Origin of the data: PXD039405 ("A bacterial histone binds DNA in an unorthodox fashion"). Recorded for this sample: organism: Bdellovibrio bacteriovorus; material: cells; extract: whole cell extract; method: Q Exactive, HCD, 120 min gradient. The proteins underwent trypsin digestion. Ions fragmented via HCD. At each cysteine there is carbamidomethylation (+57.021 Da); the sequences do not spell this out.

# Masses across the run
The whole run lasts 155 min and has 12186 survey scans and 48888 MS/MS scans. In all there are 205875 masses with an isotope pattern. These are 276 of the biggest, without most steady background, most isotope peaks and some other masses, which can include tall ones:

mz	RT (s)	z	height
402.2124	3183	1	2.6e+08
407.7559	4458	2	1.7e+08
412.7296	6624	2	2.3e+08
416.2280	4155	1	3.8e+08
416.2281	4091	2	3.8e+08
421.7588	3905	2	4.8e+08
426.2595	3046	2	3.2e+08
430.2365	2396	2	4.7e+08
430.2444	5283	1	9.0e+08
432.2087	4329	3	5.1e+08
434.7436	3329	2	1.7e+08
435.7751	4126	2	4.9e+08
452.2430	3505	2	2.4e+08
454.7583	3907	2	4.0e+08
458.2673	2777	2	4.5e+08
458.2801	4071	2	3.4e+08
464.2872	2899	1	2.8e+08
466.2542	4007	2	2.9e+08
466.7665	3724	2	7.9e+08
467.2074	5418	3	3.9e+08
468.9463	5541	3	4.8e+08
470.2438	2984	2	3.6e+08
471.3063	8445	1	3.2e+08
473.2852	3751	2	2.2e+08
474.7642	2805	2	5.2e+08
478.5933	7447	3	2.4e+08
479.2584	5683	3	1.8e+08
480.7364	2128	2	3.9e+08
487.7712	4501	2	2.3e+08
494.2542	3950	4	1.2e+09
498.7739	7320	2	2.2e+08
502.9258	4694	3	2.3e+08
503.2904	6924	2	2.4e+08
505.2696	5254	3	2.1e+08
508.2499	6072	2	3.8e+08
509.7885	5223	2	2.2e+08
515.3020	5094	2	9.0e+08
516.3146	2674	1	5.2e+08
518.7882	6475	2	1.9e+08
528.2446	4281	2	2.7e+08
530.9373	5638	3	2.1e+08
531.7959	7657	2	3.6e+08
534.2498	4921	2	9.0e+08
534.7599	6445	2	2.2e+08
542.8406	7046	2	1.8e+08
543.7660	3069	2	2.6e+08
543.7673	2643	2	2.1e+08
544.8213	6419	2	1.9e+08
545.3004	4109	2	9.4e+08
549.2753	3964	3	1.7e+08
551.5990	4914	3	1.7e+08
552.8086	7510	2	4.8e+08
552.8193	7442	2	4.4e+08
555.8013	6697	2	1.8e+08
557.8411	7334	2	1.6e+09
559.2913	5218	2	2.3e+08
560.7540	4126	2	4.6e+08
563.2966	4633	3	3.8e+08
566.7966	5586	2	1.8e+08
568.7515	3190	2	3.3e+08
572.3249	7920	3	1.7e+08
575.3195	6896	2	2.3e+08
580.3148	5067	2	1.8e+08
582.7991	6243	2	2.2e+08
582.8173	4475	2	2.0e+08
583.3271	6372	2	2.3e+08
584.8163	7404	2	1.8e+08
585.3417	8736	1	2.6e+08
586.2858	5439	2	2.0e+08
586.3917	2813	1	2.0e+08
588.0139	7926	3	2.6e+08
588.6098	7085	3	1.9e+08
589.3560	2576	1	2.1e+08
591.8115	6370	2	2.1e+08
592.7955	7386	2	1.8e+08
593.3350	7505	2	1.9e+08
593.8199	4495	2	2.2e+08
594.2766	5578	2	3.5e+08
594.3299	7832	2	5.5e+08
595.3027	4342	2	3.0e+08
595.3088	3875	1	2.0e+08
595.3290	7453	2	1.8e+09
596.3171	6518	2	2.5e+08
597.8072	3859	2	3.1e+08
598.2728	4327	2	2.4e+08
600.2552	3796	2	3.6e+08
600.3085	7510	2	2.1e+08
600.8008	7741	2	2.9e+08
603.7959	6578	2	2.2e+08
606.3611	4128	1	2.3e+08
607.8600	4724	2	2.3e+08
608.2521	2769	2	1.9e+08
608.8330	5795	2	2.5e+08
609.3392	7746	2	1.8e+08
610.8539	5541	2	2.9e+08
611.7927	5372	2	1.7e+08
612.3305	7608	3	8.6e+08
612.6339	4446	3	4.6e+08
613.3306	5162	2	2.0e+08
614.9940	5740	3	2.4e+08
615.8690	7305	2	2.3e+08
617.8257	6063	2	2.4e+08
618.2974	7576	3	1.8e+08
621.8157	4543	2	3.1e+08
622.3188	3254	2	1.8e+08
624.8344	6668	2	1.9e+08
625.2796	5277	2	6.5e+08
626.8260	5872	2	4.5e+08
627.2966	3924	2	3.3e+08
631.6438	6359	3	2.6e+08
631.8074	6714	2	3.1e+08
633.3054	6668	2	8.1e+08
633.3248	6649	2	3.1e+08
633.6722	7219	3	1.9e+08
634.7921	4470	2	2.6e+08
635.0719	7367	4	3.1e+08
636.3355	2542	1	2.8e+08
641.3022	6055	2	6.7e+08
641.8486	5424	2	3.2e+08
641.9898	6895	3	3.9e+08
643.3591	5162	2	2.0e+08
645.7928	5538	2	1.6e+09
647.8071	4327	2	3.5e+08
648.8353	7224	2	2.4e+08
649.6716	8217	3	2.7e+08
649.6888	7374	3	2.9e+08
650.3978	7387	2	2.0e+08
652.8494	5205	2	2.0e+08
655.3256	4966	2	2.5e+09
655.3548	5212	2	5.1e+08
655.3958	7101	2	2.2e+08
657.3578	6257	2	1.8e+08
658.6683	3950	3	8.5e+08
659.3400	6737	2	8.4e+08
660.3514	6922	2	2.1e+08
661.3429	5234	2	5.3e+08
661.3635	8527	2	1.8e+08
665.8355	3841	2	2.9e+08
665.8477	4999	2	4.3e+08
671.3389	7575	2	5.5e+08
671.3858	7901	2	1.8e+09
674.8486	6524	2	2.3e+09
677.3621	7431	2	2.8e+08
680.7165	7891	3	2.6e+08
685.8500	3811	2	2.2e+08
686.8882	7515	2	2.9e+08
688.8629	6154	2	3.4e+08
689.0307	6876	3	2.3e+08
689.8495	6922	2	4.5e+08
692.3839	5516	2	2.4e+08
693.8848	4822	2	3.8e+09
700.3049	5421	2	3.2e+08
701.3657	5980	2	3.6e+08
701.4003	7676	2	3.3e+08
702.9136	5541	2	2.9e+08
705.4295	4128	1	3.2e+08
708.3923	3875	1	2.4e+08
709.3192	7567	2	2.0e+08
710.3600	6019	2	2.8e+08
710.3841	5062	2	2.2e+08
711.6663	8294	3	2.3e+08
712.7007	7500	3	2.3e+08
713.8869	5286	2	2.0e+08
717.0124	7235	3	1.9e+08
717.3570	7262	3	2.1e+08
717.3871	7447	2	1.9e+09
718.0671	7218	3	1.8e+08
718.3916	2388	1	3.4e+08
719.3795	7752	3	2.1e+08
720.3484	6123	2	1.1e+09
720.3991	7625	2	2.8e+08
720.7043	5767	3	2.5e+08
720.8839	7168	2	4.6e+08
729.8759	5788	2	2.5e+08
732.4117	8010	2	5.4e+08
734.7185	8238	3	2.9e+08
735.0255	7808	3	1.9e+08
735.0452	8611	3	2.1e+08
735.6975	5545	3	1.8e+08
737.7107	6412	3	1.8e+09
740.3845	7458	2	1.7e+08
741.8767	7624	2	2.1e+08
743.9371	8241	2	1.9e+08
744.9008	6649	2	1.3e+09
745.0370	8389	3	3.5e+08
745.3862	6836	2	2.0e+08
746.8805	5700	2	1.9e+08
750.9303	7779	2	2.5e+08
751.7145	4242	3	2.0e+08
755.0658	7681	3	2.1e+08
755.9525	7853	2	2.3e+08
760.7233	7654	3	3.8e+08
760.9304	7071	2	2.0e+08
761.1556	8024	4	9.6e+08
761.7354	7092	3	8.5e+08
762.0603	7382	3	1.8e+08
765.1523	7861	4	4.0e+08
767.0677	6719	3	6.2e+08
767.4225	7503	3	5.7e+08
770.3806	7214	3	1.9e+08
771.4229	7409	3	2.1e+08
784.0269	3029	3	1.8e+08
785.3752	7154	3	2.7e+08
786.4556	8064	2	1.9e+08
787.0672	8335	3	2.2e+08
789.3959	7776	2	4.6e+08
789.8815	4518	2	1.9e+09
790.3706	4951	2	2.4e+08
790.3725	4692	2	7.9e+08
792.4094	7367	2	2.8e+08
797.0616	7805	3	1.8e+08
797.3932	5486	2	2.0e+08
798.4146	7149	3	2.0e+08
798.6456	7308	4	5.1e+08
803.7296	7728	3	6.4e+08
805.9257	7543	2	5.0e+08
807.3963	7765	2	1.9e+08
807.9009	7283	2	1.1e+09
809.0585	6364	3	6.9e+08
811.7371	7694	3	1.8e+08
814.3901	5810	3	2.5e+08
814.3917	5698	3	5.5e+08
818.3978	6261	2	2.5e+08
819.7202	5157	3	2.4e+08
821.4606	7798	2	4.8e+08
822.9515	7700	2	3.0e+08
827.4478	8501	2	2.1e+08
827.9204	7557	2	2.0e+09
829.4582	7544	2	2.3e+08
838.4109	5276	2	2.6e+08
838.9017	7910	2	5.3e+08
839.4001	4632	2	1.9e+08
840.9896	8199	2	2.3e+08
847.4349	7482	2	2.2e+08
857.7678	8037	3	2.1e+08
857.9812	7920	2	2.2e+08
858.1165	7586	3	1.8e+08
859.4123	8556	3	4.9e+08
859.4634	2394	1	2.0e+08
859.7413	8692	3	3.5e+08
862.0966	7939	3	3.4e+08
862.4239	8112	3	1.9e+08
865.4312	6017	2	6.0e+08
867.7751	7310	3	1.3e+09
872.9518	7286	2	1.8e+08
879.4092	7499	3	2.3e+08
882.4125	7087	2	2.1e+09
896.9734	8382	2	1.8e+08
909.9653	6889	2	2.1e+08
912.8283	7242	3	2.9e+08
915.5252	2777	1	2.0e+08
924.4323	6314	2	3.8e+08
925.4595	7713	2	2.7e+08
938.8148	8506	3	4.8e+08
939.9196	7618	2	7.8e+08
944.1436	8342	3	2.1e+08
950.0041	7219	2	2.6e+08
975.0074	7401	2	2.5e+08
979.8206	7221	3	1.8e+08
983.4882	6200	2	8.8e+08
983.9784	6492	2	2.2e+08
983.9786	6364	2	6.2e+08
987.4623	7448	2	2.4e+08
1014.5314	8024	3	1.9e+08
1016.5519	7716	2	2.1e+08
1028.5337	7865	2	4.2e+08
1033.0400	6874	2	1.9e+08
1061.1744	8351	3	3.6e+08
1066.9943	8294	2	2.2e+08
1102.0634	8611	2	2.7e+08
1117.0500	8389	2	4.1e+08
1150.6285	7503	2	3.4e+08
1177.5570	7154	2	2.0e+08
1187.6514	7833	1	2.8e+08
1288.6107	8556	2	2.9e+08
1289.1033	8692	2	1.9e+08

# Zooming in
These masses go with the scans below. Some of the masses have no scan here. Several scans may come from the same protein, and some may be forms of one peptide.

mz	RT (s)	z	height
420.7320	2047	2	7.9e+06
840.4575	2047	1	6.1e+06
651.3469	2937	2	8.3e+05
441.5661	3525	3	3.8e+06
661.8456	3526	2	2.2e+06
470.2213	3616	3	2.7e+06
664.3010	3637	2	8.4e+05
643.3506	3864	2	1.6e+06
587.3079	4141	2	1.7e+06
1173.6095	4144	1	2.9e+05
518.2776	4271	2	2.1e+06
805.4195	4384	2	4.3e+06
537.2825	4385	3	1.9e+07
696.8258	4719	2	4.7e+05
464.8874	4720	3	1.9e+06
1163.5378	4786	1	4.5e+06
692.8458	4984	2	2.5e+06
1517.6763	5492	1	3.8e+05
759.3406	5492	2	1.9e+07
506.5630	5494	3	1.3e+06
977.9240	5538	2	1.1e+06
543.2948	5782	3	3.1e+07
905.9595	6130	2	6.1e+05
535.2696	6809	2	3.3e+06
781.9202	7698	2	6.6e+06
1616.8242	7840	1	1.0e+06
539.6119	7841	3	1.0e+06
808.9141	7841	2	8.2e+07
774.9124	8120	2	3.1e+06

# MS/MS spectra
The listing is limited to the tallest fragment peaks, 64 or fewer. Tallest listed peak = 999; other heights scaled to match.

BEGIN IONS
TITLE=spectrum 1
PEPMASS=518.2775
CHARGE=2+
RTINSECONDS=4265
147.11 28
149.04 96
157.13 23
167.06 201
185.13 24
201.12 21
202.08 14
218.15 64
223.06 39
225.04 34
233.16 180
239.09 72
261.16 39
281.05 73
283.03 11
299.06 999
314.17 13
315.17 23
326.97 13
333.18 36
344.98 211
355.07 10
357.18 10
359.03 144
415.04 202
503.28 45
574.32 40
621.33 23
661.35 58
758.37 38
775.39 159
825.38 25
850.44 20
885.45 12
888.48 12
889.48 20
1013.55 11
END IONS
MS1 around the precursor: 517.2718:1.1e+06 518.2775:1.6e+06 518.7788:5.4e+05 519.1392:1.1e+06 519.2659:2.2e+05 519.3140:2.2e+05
Peptide: FLNSAGLDAK
Probability correct: 99%
Assignments:
- 147.11: y1
- 201.12: y2-NH3
- 218.15: y2
- 233.16: a2
- 261.16: b2
- 315.17: y3-H2O
- 333.18: y3
- 357.18: internal-AGLD
- 503.28: y5
- 574.32: y6
- 661.35: y7
- 758.37: y8-NH3
- 775.39: y8
- 888.48: y9

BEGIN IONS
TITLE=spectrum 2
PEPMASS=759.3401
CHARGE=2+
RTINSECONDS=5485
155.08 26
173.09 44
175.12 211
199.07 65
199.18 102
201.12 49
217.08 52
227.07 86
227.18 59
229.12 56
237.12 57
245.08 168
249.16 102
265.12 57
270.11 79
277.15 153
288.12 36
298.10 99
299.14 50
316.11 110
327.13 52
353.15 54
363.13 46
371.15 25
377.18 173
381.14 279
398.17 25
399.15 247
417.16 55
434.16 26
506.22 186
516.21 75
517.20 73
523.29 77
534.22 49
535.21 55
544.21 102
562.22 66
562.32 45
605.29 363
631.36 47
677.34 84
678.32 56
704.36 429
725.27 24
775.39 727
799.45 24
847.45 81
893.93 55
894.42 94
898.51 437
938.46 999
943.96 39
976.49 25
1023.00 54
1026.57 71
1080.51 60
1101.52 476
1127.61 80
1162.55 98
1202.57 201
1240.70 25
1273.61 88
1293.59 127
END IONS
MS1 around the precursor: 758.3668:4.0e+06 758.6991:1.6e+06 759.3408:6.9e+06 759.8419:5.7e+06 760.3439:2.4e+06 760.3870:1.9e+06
Peptide: EDATYYAVVESDR
Probability correct: 99%
Assignments:
- 155.08: internal-AT-H2O
- 173.09: internal-AT
- 175.12: y1
- 201.12: internal-VE-CO
- 217.08: a2
- 227.07: b2-H2O
- 229.12: internal-VE
- 237.12: internal-TY-CO
- 245.08: b2
- 265.12: internal-TY
- 288.12: a3
- 298.10: b3-H2O
- 299.14: internal-YY-CO
- 316.11: b3
- 327.13: internal-YY
- 377.18: y3
- 398.17: internal-YYA
- 399.15: b4-H2O
- 417.16: b4
- 506.22: y4
- 562.22: b5-H2O
- 605.29: y5
- 704.36: y6
- 725.27: b6-H2O
- 775.39: y7
- 938.46: y8
- 1101.52: y9
- 1202.57: y10
- 1273.61: y11
Likely co-fragmented peptide: LYLTQPAVSQQIR/2 at m/z 758.93, with b2 277.15, y5 631.36, y8 898.51, y9 1026.57, y10 1127.61, y11 1240.70

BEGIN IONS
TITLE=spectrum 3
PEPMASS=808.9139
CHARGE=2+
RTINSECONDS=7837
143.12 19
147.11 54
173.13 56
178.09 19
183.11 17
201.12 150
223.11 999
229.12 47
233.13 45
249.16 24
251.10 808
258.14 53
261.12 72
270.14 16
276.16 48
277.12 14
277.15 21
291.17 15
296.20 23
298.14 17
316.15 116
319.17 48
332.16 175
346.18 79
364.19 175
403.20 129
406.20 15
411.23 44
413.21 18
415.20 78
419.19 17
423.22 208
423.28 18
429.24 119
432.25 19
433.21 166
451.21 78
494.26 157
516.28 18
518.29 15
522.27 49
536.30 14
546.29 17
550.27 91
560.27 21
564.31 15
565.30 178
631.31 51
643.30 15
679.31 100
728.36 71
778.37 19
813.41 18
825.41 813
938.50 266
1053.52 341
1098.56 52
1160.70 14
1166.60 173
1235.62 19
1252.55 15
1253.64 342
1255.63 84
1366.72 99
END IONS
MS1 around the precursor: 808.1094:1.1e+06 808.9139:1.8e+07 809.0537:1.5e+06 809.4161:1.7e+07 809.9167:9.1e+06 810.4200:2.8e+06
Peptide: SYLSLDLPYAAFEK
Probability correct: 99%
Assignments:
- 147.11: y1
- 173.13: internal-LS-CO
- 183.11: internal-LS-H2O
- 201.12: internal-LS
- 223.11: a2
- 229.12: internal-LD
- 233.13: internal-PY-CO
- 249.16: internal-YL-CO
- 251.10: b2
- 258.14: y2-H2O
- 261.12: internal-PY
- 276.16: y2
- 277.12: internal-FE
- 277.15: internal-YL
- 298.14: internal-SLD-H2O
- 316.15: internal-SLD
- 332.16: internal-PYA
- 346.18: b3-H2O
- 364.19: b3
- 403.20: internal-PYAA
- 406.20: y3-NH3
- 413.21: y7^2+
- 419.19: internal-AAFE
- 423.22: y3
- 429.24: internal-LSLD
- 433.21: b4-H2O
- 451.21: b4
- 494.26: y4
- 546.29: b5-H2O
- 550.27: internal-PYAAF
- 564.31: b5
- 565.30: y5
- 679.31: internal-PYAAFE
- 728.36: y6
- 825.41: y7
- 938.50: y8
- 1053.52: y9
- 1166.60: y10
- 1235.62: y11-H2O
- 1253.64: y11
- 1366.72: y12

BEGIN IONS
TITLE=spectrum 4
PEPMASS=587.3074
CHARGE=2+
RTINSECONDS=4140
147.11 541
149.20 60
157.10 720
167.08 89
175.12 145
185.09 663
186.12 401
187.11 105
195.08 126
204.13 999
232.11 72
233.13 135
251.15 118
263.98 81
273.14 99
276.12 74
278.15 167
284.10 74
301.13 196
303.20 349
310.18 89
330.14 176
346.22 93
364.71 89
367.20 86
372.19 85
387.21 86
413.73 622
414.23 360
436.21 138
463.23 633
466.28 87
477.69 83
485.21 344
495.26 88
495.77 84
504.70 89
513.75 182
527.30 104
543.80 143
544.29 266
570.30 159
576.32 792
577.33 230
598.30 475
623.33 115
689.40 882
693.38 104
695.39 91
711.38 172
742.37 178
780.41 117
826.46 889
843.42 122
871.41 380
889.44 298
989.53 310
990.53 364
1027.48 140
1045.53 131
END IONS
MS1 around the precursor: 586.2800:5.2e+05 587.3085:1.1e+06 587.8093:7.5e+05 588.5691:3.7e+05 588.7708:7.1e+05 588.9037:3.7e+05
Peptide: SPYHLLCVGK
Probability correct: 99%
Assignments:
- 147.11: y1
- 157.10: a2
- 167.08: b2-H2O
- 185.09: b2
- 186.12: y2-H2O
- 187.11: y2-NH3
- 204.13: y2
- 251.15: internal-HL
- 273.14: internal-YH-CO
- 301.13: internal-YH
- 303.20: y3
- 330.14: b3-H2O
- 413.73: y7^2+
- 436.21: b7^2+
- 463.23: y4
- 485.21: b4
- 495.26: y8^2+
- 527.30: internal-YHLL
- 543.80: y9^2+
- 570.30: a5
- 576.32: y5
- 598.30: b5
- 689.40: y6
- 693.38: b6-H2O
- 711.38: b6
- 826.46: y7
- 843.42: a7
- 871.41: b7
- 989.53: y8
- 990.53: y8 isotope

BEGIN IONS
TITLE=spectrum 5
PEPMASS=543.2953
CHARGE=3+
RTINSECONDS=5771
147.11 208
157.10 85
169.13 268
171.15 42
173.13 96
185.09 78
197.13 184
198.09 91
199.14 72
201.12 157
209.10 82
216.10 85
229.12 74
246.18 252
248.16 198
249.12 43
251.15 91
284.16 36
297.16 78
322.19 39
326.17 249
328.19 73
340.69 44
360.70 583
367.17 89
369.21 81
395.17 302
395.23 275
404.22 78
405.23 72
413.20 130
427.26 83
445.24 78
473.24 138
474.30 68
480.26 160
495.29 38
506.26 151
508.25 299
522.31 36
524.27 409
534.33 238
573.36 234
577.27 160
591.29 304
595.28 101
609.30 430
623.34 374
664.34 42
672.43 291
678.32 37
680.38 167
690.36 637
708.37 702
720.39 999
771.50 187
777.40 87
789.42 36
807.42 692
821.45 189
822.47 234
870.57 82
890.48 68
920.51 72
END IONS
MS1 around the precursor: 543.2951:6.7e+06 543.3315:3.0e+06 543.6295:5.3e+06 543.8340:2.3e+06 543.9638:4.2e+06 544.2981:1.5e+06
Peptide: GEAHITVISPVEFTK
Probability correct: 99%
Assignments:
- 147.11: y1
- 157.10: internal-SP-CO
- 169.13: internal-PV-CO
- 173.13: internal-TV-CO
- 185.09: internal-SP
- 197.13: internal-PV
- 198.09: b4^2+
- 201.12: internal-TV
- 209.10: internal-AH
- 229.12: internal-VE
- 248.16: y2
- 249.12: internal-FT
- 251.15: internal-HI
- 284.16: internal-SPV
- 322.19: internal-AHI
- 326.17: internal-PVE
- 360.70: y6^2+
- 367.17: a4
- 395.17: b4
- 395.23: y3
- 404.22: y7^2+
- 413.20: internal-SPVE
- 473.24: internal-PVEF
- 480.26: a5
- 506.26: y4-H2O
- 508.25: b5
- 524.27: y4
- 591.29: b6-H2O
- 609.30: b6
- 623.34: y5
- 680.38: a7
- 690.36: b7-H2O
- 708.37: b7
- 720.39: y6
- 789.42: y7-H2O
- 807.42: y7
- 821.45: b8
- 890.48: b9-H2O
- 920.51: y8

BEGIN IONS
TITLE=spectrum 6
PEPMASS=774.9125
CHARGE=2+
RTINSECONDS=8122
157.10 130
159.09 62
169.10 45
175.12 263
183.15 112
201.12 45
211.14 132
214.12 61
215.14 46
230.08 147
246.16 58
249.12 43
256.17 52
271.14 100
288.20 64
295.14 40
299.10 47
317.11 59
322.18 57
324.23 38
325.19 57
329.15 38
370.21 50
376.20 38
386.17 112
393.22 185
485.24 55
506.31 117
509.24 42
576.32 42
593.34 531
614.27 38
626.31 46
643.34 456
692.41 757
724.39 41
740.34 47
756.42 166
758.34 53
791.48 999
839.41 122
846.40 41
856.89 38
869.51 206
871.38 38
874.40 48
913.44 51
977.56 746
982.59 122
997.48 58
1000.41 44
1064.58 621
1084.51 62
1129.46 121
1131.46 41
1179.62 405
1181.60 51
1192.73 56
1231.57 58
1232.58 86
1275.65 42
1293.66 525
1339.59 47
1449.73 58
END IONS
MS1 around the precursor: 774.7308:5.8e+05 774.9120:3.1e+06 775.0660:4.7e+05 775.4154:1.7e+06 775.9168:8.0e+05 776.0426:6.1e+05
Peptide: VGVNDSWVVSLFAR
Probability correct: 99%
Assignments:
- 157.10: b2
- 159.09: Imm-W
- 175.12: y1
- 201.12: internal-SL
- 214.12: internal-VN
- 230.08: internal-ND
- 246.16: y2
- 256.17: b3
- 271.14: internal-GVN
- 299.10: internal-NDS-H2O
- 317.11: internal-NDS
- 329.15: internal-VND
- 370.21: b4
- 376.20: y3-NH3
- 386.17: internal-GVND
- 393.22: y3
- 485.24: b5
- 506.31: y4
- 576.32: y5-NH3
- 593.34: y5
- 692.41: y6
- 740.34: b7-H2O
- 758.34: b7
- 791.48: y7
- 839.41: b8-H2O
- 977.56: y8
- 1064.58: y9
- 1179.62: y10
- 1275.65: y11-H2O
- 1293.66: y11
- 1449.73: y13

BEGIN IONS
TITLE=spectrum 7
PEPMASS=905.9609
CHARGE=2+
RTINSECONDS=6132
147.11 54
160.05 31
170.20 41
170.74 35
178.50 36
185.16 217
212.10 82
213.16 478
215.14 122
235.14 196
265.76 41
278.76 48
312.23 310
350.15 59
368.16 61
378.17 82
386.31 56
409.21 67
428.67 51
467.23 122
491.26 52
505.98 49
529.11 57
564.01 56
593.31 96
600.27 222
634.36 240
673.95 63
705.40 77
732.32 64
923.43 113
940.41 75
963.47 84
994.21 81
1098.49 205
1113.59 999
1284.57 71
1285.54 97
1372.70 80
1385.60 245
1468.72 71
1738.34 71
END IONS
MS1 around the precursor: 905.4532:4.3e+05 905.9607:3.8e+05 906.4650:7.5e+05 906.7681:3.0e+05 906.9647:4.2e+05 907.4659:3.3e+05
Peptide: VIVITGEGTSFCAGGDVK at M+1
Probability correct: 90%
Assignments:
- 147.11: y1
- 185.16: a2
- 213.16: b2
- 312.23: b3
- 940.41: y9
- 1098.49: y11
- 1284.57: y13
- 1385.60: y14

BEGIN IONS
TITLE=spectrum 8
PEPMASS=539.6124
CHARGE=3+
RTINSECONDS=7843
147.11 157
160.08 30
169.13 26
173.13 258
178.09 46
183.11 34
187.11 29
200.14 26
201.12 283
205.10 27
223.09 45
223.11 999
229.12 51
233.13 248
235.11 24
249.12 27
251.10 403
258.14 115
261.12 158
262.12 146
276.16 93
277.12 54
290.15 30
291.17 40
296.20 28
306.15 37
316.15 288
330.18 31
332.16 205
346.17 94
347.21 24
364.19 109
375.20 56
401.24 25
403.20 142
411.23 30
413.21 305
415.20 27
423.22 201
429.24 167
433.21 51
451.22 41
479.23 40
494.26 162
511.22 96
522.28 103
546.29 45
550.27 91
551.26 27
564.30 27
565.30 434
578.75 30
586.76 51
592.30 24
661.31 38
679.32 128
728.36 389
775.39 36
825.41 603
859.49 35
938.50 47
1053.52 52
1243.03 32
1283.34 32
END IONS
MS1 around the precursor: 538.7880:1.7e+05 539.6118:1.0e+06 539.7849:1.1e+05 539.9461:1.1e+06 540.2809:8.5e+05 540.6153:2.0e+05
The same neutral mass as scan 3, at another charge and at about the same time. Recurring here: that scan's y3, y4, y5, y6, y7, y7^2+, y8 and y9.
Peptide: SYLSLDLPYAAFEK
Probability correct: 99%
Assignments:
- 147.11: y1
- 173.13: internal-LS-CO
- 183.11: internal-LS-H2O
- 201.12: internal-LS
- 223.11: a2
- 229.12: internal-LD
- 233.13: internal-PY-CO
- 235.11: internal-YA
- 249.12: internal-FE-CO
- 251.10: b2
- 258.14: y2-H2O
- 261.12: internal-PY
- 276.16: y2
- 277.12: internal-FE
- 290.15: internal-AAF
- 306.15: internal-YAA
- 316.15: internal-SLD
- 332.16: internal-PYA
- 346.17: b3-H2O
- 364.19: b3
- 403.20: internal-PYAA
- 413.21: y7^2+
- 423.22: y3
- 429.24: internal-LSLD
- 433.21: b4-H2O
- 451.22: b4
- 494.26: y4
- 546.29: b5-H2O
- 550.27: internal-PYAAF
- 564.30: b5
- 565.30: y5
- 679.32: b6
- 728.36: y6
- 825.41: y7
- 938.50: y8
- 1053.52: y9

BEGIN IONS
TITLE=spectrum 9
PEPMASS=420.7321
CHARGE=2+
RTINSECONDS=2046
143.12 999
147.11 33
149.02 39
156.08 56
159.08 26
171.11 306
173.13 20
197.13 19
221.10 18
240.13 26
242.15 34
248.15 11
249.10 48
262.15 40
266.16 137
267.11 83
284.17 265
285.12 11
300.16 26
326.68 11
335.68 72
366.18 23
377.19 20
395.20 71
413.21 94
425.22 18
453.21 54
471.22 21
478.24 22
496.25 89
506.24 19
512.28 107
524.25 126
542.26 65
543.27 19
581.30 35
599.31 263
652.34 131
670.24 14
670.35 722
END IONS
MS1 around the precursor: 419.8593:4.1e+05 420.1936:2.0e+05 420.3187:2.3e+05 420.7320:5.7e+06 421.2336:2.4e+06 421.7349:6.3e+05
Peptide: GIASVEHK
Probability correct: 99%
Assignments:
- 143.12: a2
- 147.11: y1
- 159.08: internal-AS
- 171.11: b2
- 242.15: b3
- 249.10: internal-EH-H2O
- 266.16: y2-H2O
- 267.11: internal-EH
- 284.17: y2
- 300.16: y5^2+
- 326.68: y6-H2O^2+
- 335.68: y6^2+
- 366.18: internal-VEH
- 395.20: y3-H2O
- 413.21: y3
- 453.21: internal-SVEH
- 512.28: y4
- 581.30: y5-H2O
- 599.31: y5
- 652.34: y6-H2O
- 670.35: y6

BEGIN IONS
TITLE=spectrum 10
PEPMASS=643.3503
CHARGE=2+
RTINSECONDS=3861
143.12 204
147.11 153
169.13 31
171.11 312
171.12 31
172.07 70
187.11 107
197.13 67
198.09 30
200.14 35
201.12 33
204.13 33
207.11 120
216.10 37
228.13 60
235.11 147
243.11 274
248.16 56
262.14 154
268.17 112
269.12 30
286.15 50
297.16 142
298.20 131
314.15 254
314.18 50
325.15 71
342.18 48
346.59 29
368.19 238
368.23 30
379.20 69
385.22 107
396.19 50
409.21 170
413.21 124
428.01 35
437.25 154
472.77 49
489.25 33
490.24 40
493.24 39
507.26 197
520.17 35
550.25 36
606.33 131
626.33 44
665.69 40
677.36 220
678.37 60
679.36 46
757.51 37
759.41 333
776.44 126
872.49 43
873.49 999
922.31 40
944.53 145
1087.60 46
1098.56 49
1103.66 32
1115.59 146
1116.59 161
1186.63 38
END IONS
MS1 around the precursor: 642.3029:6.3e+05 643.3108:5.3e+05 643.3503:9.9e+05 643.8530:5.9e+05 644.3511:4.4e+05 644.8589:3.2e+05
Peptide: VAGNAPVAVQMTK
Probability correct: 99%
Assignments:
- 143.12: a2
- 147.11: y1
- 169.13: internal-PV-CO
- 171.11: b2
- 172.07: internal-GN
- 197.13: internal-PV
- 200.14: a3
- 228.13: b3
- 243.11: internal-AGN
- 248.16: y2
- 268.17: internal-APV
- 314.15: internal-AGNA
- 325.15: b4-NH3
- 342.18: b4
- 379.20: y3
- 385.22: a5
- 396.19: b5-NH3
- 413.21: b5
- 437.25: y8^2+
- 472.77: y9^2+
- 489.25: y4-H2O
- 490.24: y4-NH3
- 493.24: b6-NH3
- 507.26: y4
- 606.33: y5
- 677.36: y6
- 759.41: y7-NH3
- 776.44: y7
- 873.49: y8
- 944.53: y9
- 1098.56: y11-NH3
- 1115.59: y11
- 1116.59: y11 isotope
- 1186.63: y12

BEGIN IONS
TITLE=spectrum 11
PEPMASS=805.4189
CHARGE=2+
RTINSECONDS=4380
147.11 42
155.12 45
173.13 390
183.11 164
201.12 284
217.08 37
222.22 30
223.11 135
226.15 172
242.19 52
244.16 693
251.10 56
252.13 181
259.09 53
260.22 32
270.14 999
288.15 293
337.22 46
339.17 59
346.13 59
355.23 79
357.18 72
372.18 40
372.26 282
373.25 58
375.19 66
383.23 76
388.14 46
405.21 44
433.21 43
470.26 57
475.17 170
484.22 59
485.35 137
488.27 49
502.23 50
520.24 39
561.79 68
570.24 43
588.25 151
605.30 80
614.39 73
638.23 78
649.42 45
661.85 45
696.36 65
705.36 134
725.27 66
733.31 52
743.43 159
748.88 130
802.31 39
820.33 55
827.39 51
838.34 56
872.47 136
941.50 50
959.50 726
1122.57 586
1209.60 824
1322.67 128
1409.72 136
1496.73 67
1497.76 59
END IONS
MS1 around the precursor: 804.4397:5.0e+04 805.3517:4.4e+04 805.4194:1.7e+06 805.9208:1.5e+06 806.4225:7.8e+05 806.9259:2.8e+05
Peptide: LSSLSYSEEELKPK
Probability correct: 99%
Assignments:
- 147.11: y1
- 173.13: a2
- 183.11: b2-H2O
- 201.12: b2
- 217.08: internal-SE
- 223.11: internal-SY-CO
- 226.15: y2-H2O
- 242.19: internal-LK
- 244.16: y2
- 251.10: internal-SY
- 259.09: internal-EE
- 270.14: b3-H2O
- 288.15: b3
- 346.13: internal-SEE
- 355.23: y3-NH3
- 372.18: internal-EEL
- 372.26: y3
- 375.19: internal-SSLS
- 383.23: b4-H2O
- 388.14: internal-EEE
- 470.26: b5-H2O
- 475.17: internal-SEEE
- 485.35: y4
- 488.27: b5
- 561.79: y9^2+
- 605.30: y10^2+
- 614.39: y5
- 661.85: y11^2+
- 696.36: y12-H2O^2+
- 705.36: y12^2+
- 743.43: y6
- 748.88: y13^2+
- 872.47: y7
- 941.50: y8-H2O
- 959.50: y8
- 1122.57: y9
- 1209.60: y10
- 1322.67: y11
- 1409.72: y12
- 1496.73: y13

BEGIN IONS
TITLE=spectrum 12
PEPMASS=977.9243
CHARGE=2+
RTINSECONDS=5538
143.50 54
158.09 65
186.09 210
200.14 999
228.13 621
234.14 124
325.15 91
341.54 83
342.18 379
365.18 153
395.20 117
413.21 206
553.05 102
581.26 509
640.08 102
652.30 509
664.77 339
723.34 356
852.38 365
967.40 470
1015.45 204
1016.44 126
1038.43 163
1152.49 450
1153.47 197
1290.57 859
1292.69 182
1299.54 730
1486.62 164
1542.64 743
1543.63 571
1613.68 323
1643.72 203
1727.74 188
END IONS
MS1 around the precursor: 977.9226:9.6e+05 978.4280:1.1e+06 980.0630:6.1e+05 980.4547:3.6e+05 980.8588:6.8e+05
Peptide: NINAGGEFNADEAASEMSK
Probability correct: 99%
Assignments:
- 158.09: internal-NA-CO
- 186.09: internal-NA
- 200.14: a2
- 228.13: b2
- 234.14: y2
- 325.15: b3-NH3
- 342.18: b3
- 365.18: y3
- 395.20: b4-H2O
- 413.21: b4
- 581.26: y5
- 652.30: y6
- 723.34: y7
- 852.38: y8
- 967.40: y9
- 1038.43: y10
- 1152.49: y11
- 1299.54: y12
- 1542.64: y15
- 1613.68: y16
- 1727.74: y17

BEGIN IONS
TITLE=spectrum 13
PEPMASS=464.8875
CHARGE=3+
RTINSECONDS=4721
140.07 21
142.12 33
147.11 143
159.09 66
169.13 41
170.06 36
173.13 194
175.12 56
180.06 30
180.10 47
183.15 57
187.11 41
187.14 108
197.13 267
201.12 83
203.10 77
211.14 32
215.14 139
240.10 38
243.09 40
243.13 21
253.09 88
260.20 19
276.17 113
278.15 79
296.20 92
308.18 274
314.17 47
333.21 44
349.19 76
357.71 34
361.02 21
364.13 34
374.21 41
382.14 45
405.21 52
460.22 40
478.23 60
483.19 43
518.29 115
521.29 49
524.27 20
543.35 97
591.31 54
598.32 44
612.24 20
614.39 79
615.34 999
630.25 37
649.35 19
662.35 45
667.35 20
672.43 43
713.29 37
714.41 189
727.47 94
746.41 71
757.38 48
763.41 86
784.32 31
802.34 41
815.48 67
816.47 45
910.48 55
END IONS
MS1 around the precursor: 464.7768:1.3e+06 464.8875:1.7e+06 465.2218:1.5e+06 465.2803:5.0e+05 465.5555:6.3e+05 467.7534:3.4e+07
Peptide: TEDHFTALEAMK
Probability correct: 99%
Assignments:
- 147.11: y1
- 203.10: a2
- 278.15: y2
- 349.19: y3
- 460.22: y4-H2O
- 478.23: y4
- 483.19: b4
- 524.27: y9^2+
- 591.31: y5
- 612.24: b5-H2O
- 630.25: b5
- 662.35: y6
- 713.29: b6-H2O
- 763.41: y7
- 784.32: b7-H2O
- 802.34: b7
- 910.48: y8
Likely co-fragmented peptide: LTVPLETR/2 at m/z 464.78, with y1 175.12, b2 215.14, y2 276.17, y3 405.21, y4 518.29, y5 615.34, y6 714.41

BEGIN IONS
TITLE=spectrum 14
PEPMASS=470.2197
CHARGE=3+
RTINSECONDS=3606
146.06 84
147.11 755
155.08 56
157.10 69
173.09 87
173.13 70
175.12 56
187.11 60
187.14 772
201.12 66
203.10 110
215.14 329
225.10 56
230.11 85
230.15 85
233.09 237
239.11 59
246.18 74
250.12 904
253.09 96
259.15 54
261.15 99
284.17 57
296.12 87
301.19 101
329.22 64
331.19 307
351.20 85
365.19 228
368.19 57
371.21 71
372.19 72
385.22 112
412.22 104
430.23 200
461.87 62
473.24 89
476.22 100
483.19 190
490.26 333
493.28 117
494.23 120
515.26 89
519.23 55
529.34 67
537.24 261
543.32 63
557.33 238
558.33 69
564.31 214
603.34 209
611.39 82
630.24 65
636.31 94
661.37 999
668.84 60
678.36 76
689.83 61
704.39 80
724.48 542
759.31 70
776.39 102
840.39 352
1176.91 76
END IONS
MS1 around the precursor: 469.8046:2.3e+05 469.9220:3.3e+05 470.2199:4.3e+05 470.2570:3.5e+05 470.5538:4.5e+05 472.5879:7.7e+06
Against scan 13, this peptide measures about 16.00 Da heavier. Shared peaks include that scan's b4, b5 and y1. Moved by the same mass: that scan's y3 to 365.19, y4 to 494.23, y6 to 678.36.
Peptide: TEDHFTALEAM(ox)K
Probability correct: 99%
Assignments:
- 147.11: y1
- 203.10: a2
- 230.15: y2-CH4SO
- 233.09: b4-H2O^2+
- 301.19: y3-CH4SO
- 365.19: y3
- 430.23: y4-CH4SO
- 476.22: y4-H2O
- 483.19: b4
- 494.23: y4
- 543.32: y5-CH4SO
- 630.24: b5
- 678.36: y6

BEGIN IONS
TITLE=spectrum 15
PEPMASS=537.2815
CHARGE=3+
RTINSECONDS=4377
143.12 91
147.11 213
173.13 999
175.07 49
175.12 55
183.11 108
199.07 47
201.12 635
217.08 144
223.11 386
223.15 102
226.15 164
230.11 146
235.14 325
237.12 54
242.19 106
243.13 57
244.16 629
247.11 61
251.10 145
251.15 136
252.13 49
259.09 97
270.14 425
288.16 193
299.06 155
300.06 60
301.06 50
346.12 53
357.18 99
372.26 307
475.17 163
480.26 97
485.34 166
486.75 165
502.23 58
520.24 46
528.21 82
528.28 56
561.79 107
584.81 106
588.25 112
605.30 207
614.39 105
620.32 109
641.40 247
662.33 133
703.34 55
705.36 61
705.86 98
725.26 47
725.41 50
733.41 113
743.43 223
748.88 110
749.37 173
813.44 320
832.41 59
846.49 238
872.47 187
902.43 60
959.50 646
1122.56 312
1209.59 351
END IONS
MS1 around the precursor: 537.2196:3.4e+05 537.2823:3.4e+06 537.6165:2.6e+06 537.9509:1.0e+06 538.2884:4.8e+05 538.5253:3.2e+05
The same neutral mass as scan 11, in a different charge state and at about the same time. The peaks in common include that scan's y7, y8, y9, y9^2+, y10, y10^2+, y12^2+ and y13^2+.
Peptide: LSSLSYSEEELKPK
Probability correct: 99%
Assignments:
- 147.11: y1
- 173.13: a2
- 175.07: internal-SS
- 183.11: b2-H2O
- 199.07: internal-SE-H2O
- 201.12: b2
- 217.08: internal-SE
- 223.11: internal-SY-CO
- 226.15: y2-H2O
- 242.19: internal-LK
- 243.13: internal-EL
- 244.16: y2
- 251.10: internal-SY
- 259.09: internal-EE
- 270.14: b3-H2O
- 288.16: b3
- 346.12: internal-SEE
- 372.26: y3
- 475.17: internal-SEEE
- 480.26: y8^2+
- 485.34: y4
- 561.79: y9^2+
- 605.30: y10^2+
- 614.39: y5
- 705.36: y12^2+
- 705.86: y12^2+ isotope
- 725.41: y6-H2O
- 743.43: y6
- 748.88: y13^2+
- 749.37: y13^2+ isotope
- 872.47: y7
- 959.50: y8
- 1122.56: y9
- 1209.59: y10

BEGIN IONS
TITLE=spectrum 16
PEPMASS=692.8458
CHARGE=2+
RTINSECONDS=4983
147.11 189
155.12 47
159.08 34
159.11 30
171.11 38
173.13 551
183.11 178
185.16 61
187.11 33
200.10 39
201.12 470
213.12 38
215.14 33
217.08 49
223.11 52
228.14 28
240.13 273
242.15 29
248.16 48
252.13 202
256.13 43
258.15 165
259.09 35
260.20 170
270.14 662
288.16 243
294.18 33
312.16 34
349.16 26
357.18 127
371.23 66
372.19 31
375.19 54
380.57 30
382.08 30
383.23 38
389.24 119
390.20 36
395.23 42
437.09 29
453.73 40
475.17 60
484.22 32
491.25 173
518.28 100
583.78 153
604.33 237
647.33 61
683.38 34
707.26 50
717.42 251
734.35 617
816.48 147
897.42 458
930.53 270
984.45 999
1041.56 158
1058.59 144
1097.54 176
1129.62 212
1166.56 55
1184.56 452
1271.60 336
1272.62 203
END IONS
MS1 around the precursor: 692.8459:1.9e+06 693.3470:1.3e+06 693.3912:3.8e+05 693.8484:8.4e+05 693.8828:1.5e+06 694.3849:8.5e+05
Against scan 15, the neutral mass is about 225.15 Da lighter. Shared peaks include scan 15's b2, b3 and y1. Shifted by that mass: that scan's y4 to 260.20 (y2 here), y5 to 389.24 (y3 here), y6 to 518.28 (y4 here), y7 to 647.33 (y5 here), y8 to 734.35 (y6 here).
Peptide: LSSLSYSEEELK
Probability correct: 99%
Assignments:
- 147.11: y1
- 173.13: a2
- 183.11: b2-H2O
- 201.12: b2
- 217.08: internal-SE
- 259.09: internal-EE
- 260.20: y2
- 270.14: b3-H2O
- 288.16: b3
- 371.23: y3-H2O
- 375.19: internal-SSLS
- 383.23: b4-H2O
- 389.24: y3
- 475.17: internal-SEEE
- 484.22: y8-NH3^2+
- 518.28: y4
- 583.78: y10-H2O^2+
- 647.33: y5
- 734.35: y6
- 897.42: y7
- 984.45: y8
- 1097.54: y9
- 1166.56: y10-H2O
- 1184.56: y10
- 1271.60: y11

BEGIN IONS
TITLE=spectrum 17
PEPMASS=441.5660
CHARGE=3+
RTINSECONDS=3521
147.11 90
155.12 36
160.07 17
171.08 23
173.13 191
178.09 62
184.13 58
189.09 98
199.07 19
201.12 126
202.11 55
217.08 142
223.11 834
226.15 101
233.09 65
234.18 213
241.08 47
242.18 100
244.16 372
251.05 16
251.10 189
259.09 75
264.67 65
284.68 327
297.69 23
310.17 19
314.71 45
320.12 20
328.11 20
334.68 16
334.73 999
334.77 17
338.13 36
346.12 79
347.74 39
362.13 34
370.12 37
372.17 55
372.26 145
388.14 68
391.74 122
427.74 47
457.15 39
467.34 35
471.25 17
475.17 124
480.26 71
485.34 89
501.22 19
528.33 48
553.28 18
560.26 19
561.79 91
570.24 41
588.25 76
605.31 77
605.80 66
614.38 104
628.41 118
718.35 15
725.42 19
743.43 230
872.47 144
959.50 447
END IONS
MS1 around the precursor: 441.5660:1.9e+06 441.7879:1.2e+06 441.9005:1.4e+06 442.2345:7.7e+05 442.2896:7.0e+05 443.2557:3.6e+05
Compared with scan 15, the neutral mass is about 287.15 Da lighter. Shared peaks include that scan's y4, y5, y6, y7, y8, y8^2+, y9^2+ and y10^2+.
Peptide: LSYSEEELKPK
Probability correct: 99%
Assignments:
- 147.11: y1
- 173.13: a2
- 201.12: b2
- 226.15: y2-H2O
- 244.16: y2
- 320.12: internal-SYS-H2O
- 328.11: internal-SEE-H2O
- 338.13: internal-SYS
- 346.12: internal-SEE
- 370.12: internal-EEE-H2O
- 372.17: internal-EEL
- 372.26: y3
- 388.14: internal-EEE
- 427.74: y7-H2O^2+
- 471.25: y8-H2O^2+
- 475.17: internal-SEEE
- 480.26: y8^2+
- 485.34: y4
- 501.22: internal-EEEL
- 553.28: y9-NH3^2+
- 561.79: y9^2+
- 605.31: y10^2+
- 614.38: y5
- 725.42: y6-H2O
- 743.43: y6
- 872.47: y7
- 959.50: y8

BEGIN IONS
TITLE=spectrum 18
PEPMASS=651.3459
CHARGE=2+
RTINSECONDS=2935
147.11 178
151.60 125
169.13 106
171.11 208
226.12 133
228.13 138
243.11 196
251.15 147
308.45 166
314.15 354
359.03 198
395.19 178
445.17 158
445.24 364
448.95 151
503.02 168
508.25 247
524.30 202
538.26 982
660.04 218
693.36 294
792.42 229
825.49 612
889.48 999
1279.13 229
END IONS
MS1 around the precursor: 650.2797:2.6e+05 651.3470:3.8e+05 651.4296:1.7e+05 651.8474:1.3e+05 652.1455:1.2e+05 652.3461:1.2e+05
Compared with scan 10, this peptide measures about 15.99 Da heavier. Shared peaks include scan 10's b2, b3 and y1. Shifted by that mass, divided by the ion's charge: that scan's y3 to 395.19, y6 to 693.36, y7 to 792.42, y8 to 889.48, y8^2+ to 445.24.
Peptide: VAGNAPVAVQM(ox)TK
Probability correct: 99%
Assignments:
- 147.11: y1
- 171.11: b2
- 228.13: b3
- 243.11: internal-AGN
- 314.15: internal-AGNA
- 395.19: y3
- 445.24: y8^2+
- 693.36: y6
- 792.42: y7
- 889.48: y8

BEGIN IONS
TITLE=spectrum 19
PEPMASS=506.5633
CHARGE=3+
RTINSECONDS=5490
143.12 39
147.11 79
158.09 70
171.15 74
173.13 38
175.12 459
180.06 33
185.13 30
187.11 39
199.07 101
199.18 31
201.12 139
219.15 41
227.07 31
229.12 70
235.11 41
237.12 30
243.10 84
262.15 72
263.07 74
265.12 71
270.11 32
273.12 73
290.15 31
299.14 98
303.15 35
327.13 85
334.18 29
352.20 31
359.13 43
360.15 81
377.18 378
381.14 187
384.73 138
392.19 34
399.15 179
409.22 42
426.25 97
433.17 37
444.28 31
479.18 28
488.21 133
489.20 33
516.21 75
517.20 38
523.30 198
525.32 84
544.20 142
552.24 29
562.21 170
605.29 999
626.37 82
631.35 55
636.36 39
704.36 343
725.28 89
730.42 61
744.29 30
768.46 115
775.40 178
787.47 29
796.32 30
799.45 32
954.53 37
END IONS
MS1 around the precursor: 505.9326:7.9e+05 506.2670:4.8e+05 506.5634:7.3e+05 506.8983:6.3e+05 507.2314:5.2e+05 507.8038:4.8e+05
The same neutral mass as scan 2, in a different charge state and at about the same time. Recurring here: that scan's y1, y3, y5, y6 and y7.
Peptide: EDATYYAVVESDR
Probability correct: 99%
Assignments:
- 158.09: y1-NH3
- 175.12: y1
- 201.12: internal-VE-CO
- 227.07: b2-H2O
- 229.12: internal-VE
- 235.11: internal-YA
- 237.12: internal-TY-CO
- 265.12: internal-TY
- 273.12: y2-NH3
- 290.15: y2
- 299.14: internal-YY-CO
- 303.15: y5^2+
- 327.13: internal-YY
- 334.18: internal-YAV
- 360.15: y3-NH3
- 377.18: y3
- 399.15: b4-H2O
- 488.21: y4-H2O
- 562.21: b5-H2O
- 605.29: y5
- 704.36: y6
- 725.28: b6-H2O
- 775.40: y7
- 796.32: b7-H2O

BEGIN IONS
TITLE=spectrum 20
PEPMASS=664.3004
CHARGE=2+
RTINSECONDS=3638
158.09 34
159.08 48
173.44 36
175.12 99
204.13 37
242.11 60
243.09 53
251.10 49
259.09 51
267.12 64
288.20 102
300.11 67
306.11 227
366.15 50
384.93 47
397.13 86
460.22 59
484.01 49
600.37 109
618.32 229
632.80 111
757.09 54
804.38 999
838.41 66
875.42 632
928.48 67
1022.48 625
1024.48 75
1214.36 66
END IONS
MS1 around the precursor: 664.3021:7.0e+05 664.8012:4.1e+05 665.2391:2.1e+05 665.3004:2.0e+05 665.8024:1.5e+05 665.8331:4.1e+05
Peptide: TGM(ox)FAGESNELR
Probability correct: 99%
Assignments:
- 158.09: y1-NH3
- 159.08: b2
- 175.12: y1
- 242.11: b3-CH4SO
- 288.20: y2
- 306.11: b3
- 366.15: internal-M(ox)FA
- 618.32: y5
- 804.38: y7
- 875.42: y8
- 1022.48: y9

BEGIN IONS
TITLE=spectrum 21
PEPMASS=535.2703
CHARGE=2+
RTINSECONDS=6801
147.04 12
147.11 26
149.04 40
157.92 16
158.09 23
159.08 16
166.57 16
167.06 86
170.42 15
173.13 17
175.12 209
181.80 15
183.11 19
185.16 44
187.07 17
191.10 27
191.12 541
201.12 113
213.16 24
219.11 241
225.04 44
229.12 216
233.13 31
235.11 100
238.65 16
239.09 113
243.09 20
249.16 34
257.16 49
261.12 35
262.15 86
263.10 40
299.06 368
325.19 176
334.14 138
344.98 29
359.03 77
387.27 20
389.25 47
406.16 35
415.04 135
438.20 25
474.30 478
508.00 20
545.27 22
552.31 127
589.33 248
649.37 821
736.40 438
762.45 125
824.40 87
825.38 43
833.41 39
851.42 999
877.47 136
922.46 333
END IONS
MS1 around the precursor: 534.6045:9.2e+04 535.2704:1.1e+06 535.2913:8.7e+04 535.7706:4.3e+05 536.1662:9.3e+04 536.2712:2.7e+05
Peptide: FADFDSLVR
Probability correct: 99%
Assignments:
- 158.09: y1-NH3
- 159.08: internal-AD-CO
- 173.13: internal-SL-CO
- 175.12: y1
- 183.11: internal-SL-H2O
- 185.16: internal-LV-CO
- 187.07: internal-AD
- 191.12: a2
- 201.12: internal-SL
- 213.16: internal-LV
- 219.11: b2
- 235.11: internal-DF-CO
- 257.16: y2-NH3
- 263.10: internal-DF
- 334.14: b3
- 387.27: y3
- 474.30: y4
- 589.33: y5
- 736.40: y6
- 833.41: y7-H2O
- 851.42: y7
- 922.46: y8

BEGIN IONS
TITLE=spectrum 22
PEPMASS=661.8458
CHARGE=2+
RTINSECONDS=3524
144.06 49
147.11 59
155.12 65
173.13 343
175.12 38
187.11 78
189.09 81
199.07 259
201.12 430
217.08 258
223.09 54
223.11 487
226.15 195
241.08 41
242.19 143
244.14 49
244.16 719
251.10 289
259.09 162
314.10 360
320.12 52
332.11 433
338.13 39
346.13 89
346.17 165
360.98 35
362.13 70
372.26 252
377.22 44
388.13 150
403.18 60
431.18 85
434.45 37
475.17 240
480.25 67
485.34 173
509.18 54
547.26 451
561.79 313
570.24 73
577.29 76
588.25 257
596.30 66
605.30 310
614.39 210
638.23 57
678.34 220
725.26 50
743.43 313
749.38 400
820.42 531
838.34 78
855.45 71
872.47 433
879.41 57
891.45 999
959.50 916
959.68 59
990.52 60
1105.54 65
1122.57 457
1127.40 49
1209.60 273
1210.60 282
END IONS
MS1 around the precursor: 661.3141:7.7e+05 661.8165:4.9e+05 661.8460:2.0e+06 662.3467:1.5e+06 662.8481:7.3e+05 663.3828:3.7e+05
Same neutral mass as scan 17, in a different charge state and at about the same time. Shared peaks include that scan's y4, y5, y6, y7, y8, y8^2+, y9^2+ and y10^2+.
Peptide: LSYSEEELKPK
Probability correct: 99%
Assignments:
- 147.11: y1
- 173.13: a2
- 189.09: internal-SE-CO
- 199.07: internal-SE-H2O
- 201.12: b2
- 217.08: internal-SE
- 223.11: internal-SY-CO
- 226.15: y2-H2O
- 241.08: internal-EE-H2O
- 242.19: internal-LK
- 244.16: y2
- 251.10: internal-SY
- 259.09: internal-EE
- 320.12: internal-SYS-H2O
- 338.13: internal-SYS
- 346.13: internal-SEE
- 346.17: b3-H2O
- 372.26: y3
- 388.13: internal-EEE
- 475.17: internal-SEEE
- 480.25: y8^2+
- 485.34: y4
- 561.79: y9^2+
- 596.30: y10-H2O^2+
- 605.30: y10^2+
- 614.39: y5
- 743.43: y6
- 838.34: b7
- 855.45: y7-NH3
- 872.47: y7
- 959.50: y8
- 1105.54: y9-NH3
- 1122.57: y9
- 1209.60: y10
- 1210.60: y10 isotope

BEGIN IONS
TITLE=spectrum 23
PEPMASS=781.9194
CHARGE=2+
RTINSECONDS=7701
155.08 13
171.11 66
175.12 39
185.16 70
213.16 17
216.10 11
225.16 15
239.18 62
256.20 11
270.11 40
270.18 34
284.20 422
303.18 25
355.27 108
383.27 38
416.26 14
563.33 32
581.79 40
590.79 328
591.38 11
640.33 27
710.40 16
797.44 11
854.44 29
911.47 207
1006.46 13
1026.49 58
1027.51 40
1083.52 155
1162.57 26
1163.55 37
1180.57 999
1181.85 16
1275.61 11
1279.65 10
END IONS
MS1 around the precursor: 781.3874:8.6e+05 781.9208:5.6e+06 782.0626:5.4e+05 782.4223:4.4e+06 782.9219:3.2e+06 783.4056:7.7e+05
Peptide: LGLVPGDGGSFFLQR
Probability correct: 99%
Assignments:
- 155.08: internal-PG
- 171.11: b2
- 175.12: y1
- 185.16: internal-LV-CO
- 213.16: internal-LV
- 256.20: a3
- 270.11: internal-PGD
- 270.18: internal-GLV
- 284.20: b3
- 303.18: y2
- 355.27: a4
- 383.27: b4
- 416.26: y3
- 563.33: y4
- 581.79: y11-H2O^2+
- 590.79: y11^2+
- 640.33: y12^2+
- 710.40: y5
- 797.44: y6
- 854.44: y7
- 911.47: y8
- 1083.52: y10
- 1162.57: y11-H2O
- 1163.55: y11-NH3
- 1180.57: y11
- 1279.65: y12

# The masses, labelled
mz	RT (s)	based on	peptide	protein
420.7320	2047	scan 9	GIASVEHK	Swiss Army Knife 2H phosphoesterase domain-containing protein (Q6MLF7)
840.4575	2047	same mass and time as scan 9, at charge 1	GIASVEHK	Swiss Army Knife 2H phosphoesterase domain-containing protein (Q6MLF7)
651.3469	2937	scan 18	VAGNAPVAVQM(ox)TK	3-hxdroxyacyl-CoA dehydrogenase (Q6MJS7)
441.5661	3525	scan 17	LSYSEEELKPK	Swiss Army Knife 2H phosphoesterase domain-containing protein (Q6MLF7)
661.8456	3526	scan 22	LSYSEEELKPK	Swiss Army Knife 2H phosphoesterase domain-containing protein (Q6MLF7)
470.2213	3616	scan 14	TEDHFTALEAM(ox)K	3-hxdroxyacyl-CoA dehydrogenase (Q6MJS7)
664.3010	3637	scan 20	TGM(ox)FAGESNELR	3-hxdroxyacyl-CoA dehydrogenase (Q6MJS7)
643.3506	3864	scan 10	VAGNAPVAVQMTK	3-hxdroxyacyl-CoA dehydrogenase (Q6MJS7)
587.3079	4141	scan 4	SPYHLLCVGK	Swiss Army Knife 2H phosphoesterase domain-containing protein (Q6MLF7)
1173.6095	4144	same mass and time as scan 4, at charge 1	SPYHLLCVGK	Swiss Army Knife 2H phosphoesterase domain-containing protein (Q6MLF7)
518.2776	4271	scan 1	FLNSAGLDAK	Uncharacterized protein (Q6ML85)
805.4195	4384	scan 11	LSSLSYSEEELKPK	Swiss Army Knife 2H phosphoesterase domain-containing protein (Q6MLF7)
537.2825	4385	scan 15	LSSLSYSEEELKPK	Swiss Army Knife 2H phosphoesterase domain-containing protein (Q6MLF7)
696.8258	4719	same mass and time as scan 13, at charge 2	TEDHFTALEAMK	3-hxdroxyacyl-CoA dehydrogenase (Q6MJS7)
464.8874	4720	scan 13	TEDHFTALEAMK	3-hxdroxyacyl-CoA dehydrogenase (Q6MJS7)
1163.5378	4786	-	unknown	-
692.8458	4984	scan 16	LSSLSYSEEELK	Swiss Army Knife 2H phosphoesterase domain-containing protein (Q6MLF7)
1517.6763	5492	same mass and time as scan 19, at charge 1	EDATYYAVVESDR	Swiss Army Knife 2H phosphoesterase domain-containing protein (Q6MLF7)
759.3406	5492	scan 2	EDATYYAVVESDR	Swiss Army Knife 2H phosphoesterase domain-containing protein (Q6MLF7)
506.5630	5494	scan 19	EDATYYAVVESDR	Swiss Army Knife 2H phosphoesterase domain-containing protein (Q6MLF7)
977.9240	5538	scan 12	NINAGGEFNADEAASEMSK	Uncharacterized protein (Q6ML85)
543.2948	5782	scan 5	GEAHITVISPVEFTK	Swiss Army Knife 2H phosphoesterase domain-containing protein (Q6MLF7)
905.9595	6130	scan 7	VIVITGEGTSFCAGGDVK at M+1	3-hxdroxyacyl-CoA dehydrogenase (Q6MJS7)
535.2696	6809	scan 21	FADFDSLVR	3-hxdroxyacyl-CoA dehydrogenase (Q6MJS7)
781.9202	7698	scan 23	LGLVPGDGGSFFLQR	3-hxdroxyacyl-CoA dehydrogenase (Q6MJS7)
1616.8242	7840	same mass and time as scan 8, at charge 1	SYLSLDLPYAAFEK	Swiss Army Knife 2H phosphoesterase domain-containing protein (Q6MLF7)
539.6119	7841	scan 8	SYLSLDLPYAAFEK	Swiss Army Knife 2H phosphoesterase domain-containing protein (Q6MLF7)
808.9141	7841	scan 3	SYLSLDLPYAAFEK	Swiss Army Knife 2H phosphoesterase domain-containing protein (Q6MLF7)
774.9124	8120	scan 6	VGVNDSWVVSLFAR	Uncharacterized protein (Q6ML85)

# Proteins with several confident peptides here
- Scans 1, 6 and 12: 3 peptides of Uncharacterized protein (Bd2132, Q6ML85). These scans cover residues 249-277 and 298-311 of its 323 residues.
- Scans 2, 3, 4, 5, 8, 9, 11, 15, 16, 17, 19 and 22: 8 peptides of Swiss Army Knife 2H phosphoesterase domain-containing protein (Bd2054, Q6MLF7). These scans cover residues 25-38, 42-49, 52-65, 82-96, 118-127 and 132-144 of its 209 residues.
- Scans 7, 10, 13, 14, 18, 20, 21 and 23: 6 peptides of 3-hxdroxyacyl-CoA dehydrogenase (Bd2691, Q6MJS7). These scans cover residues 47-73, 79-90, 148-162, 210-222 and 250-261 of its 271 residues.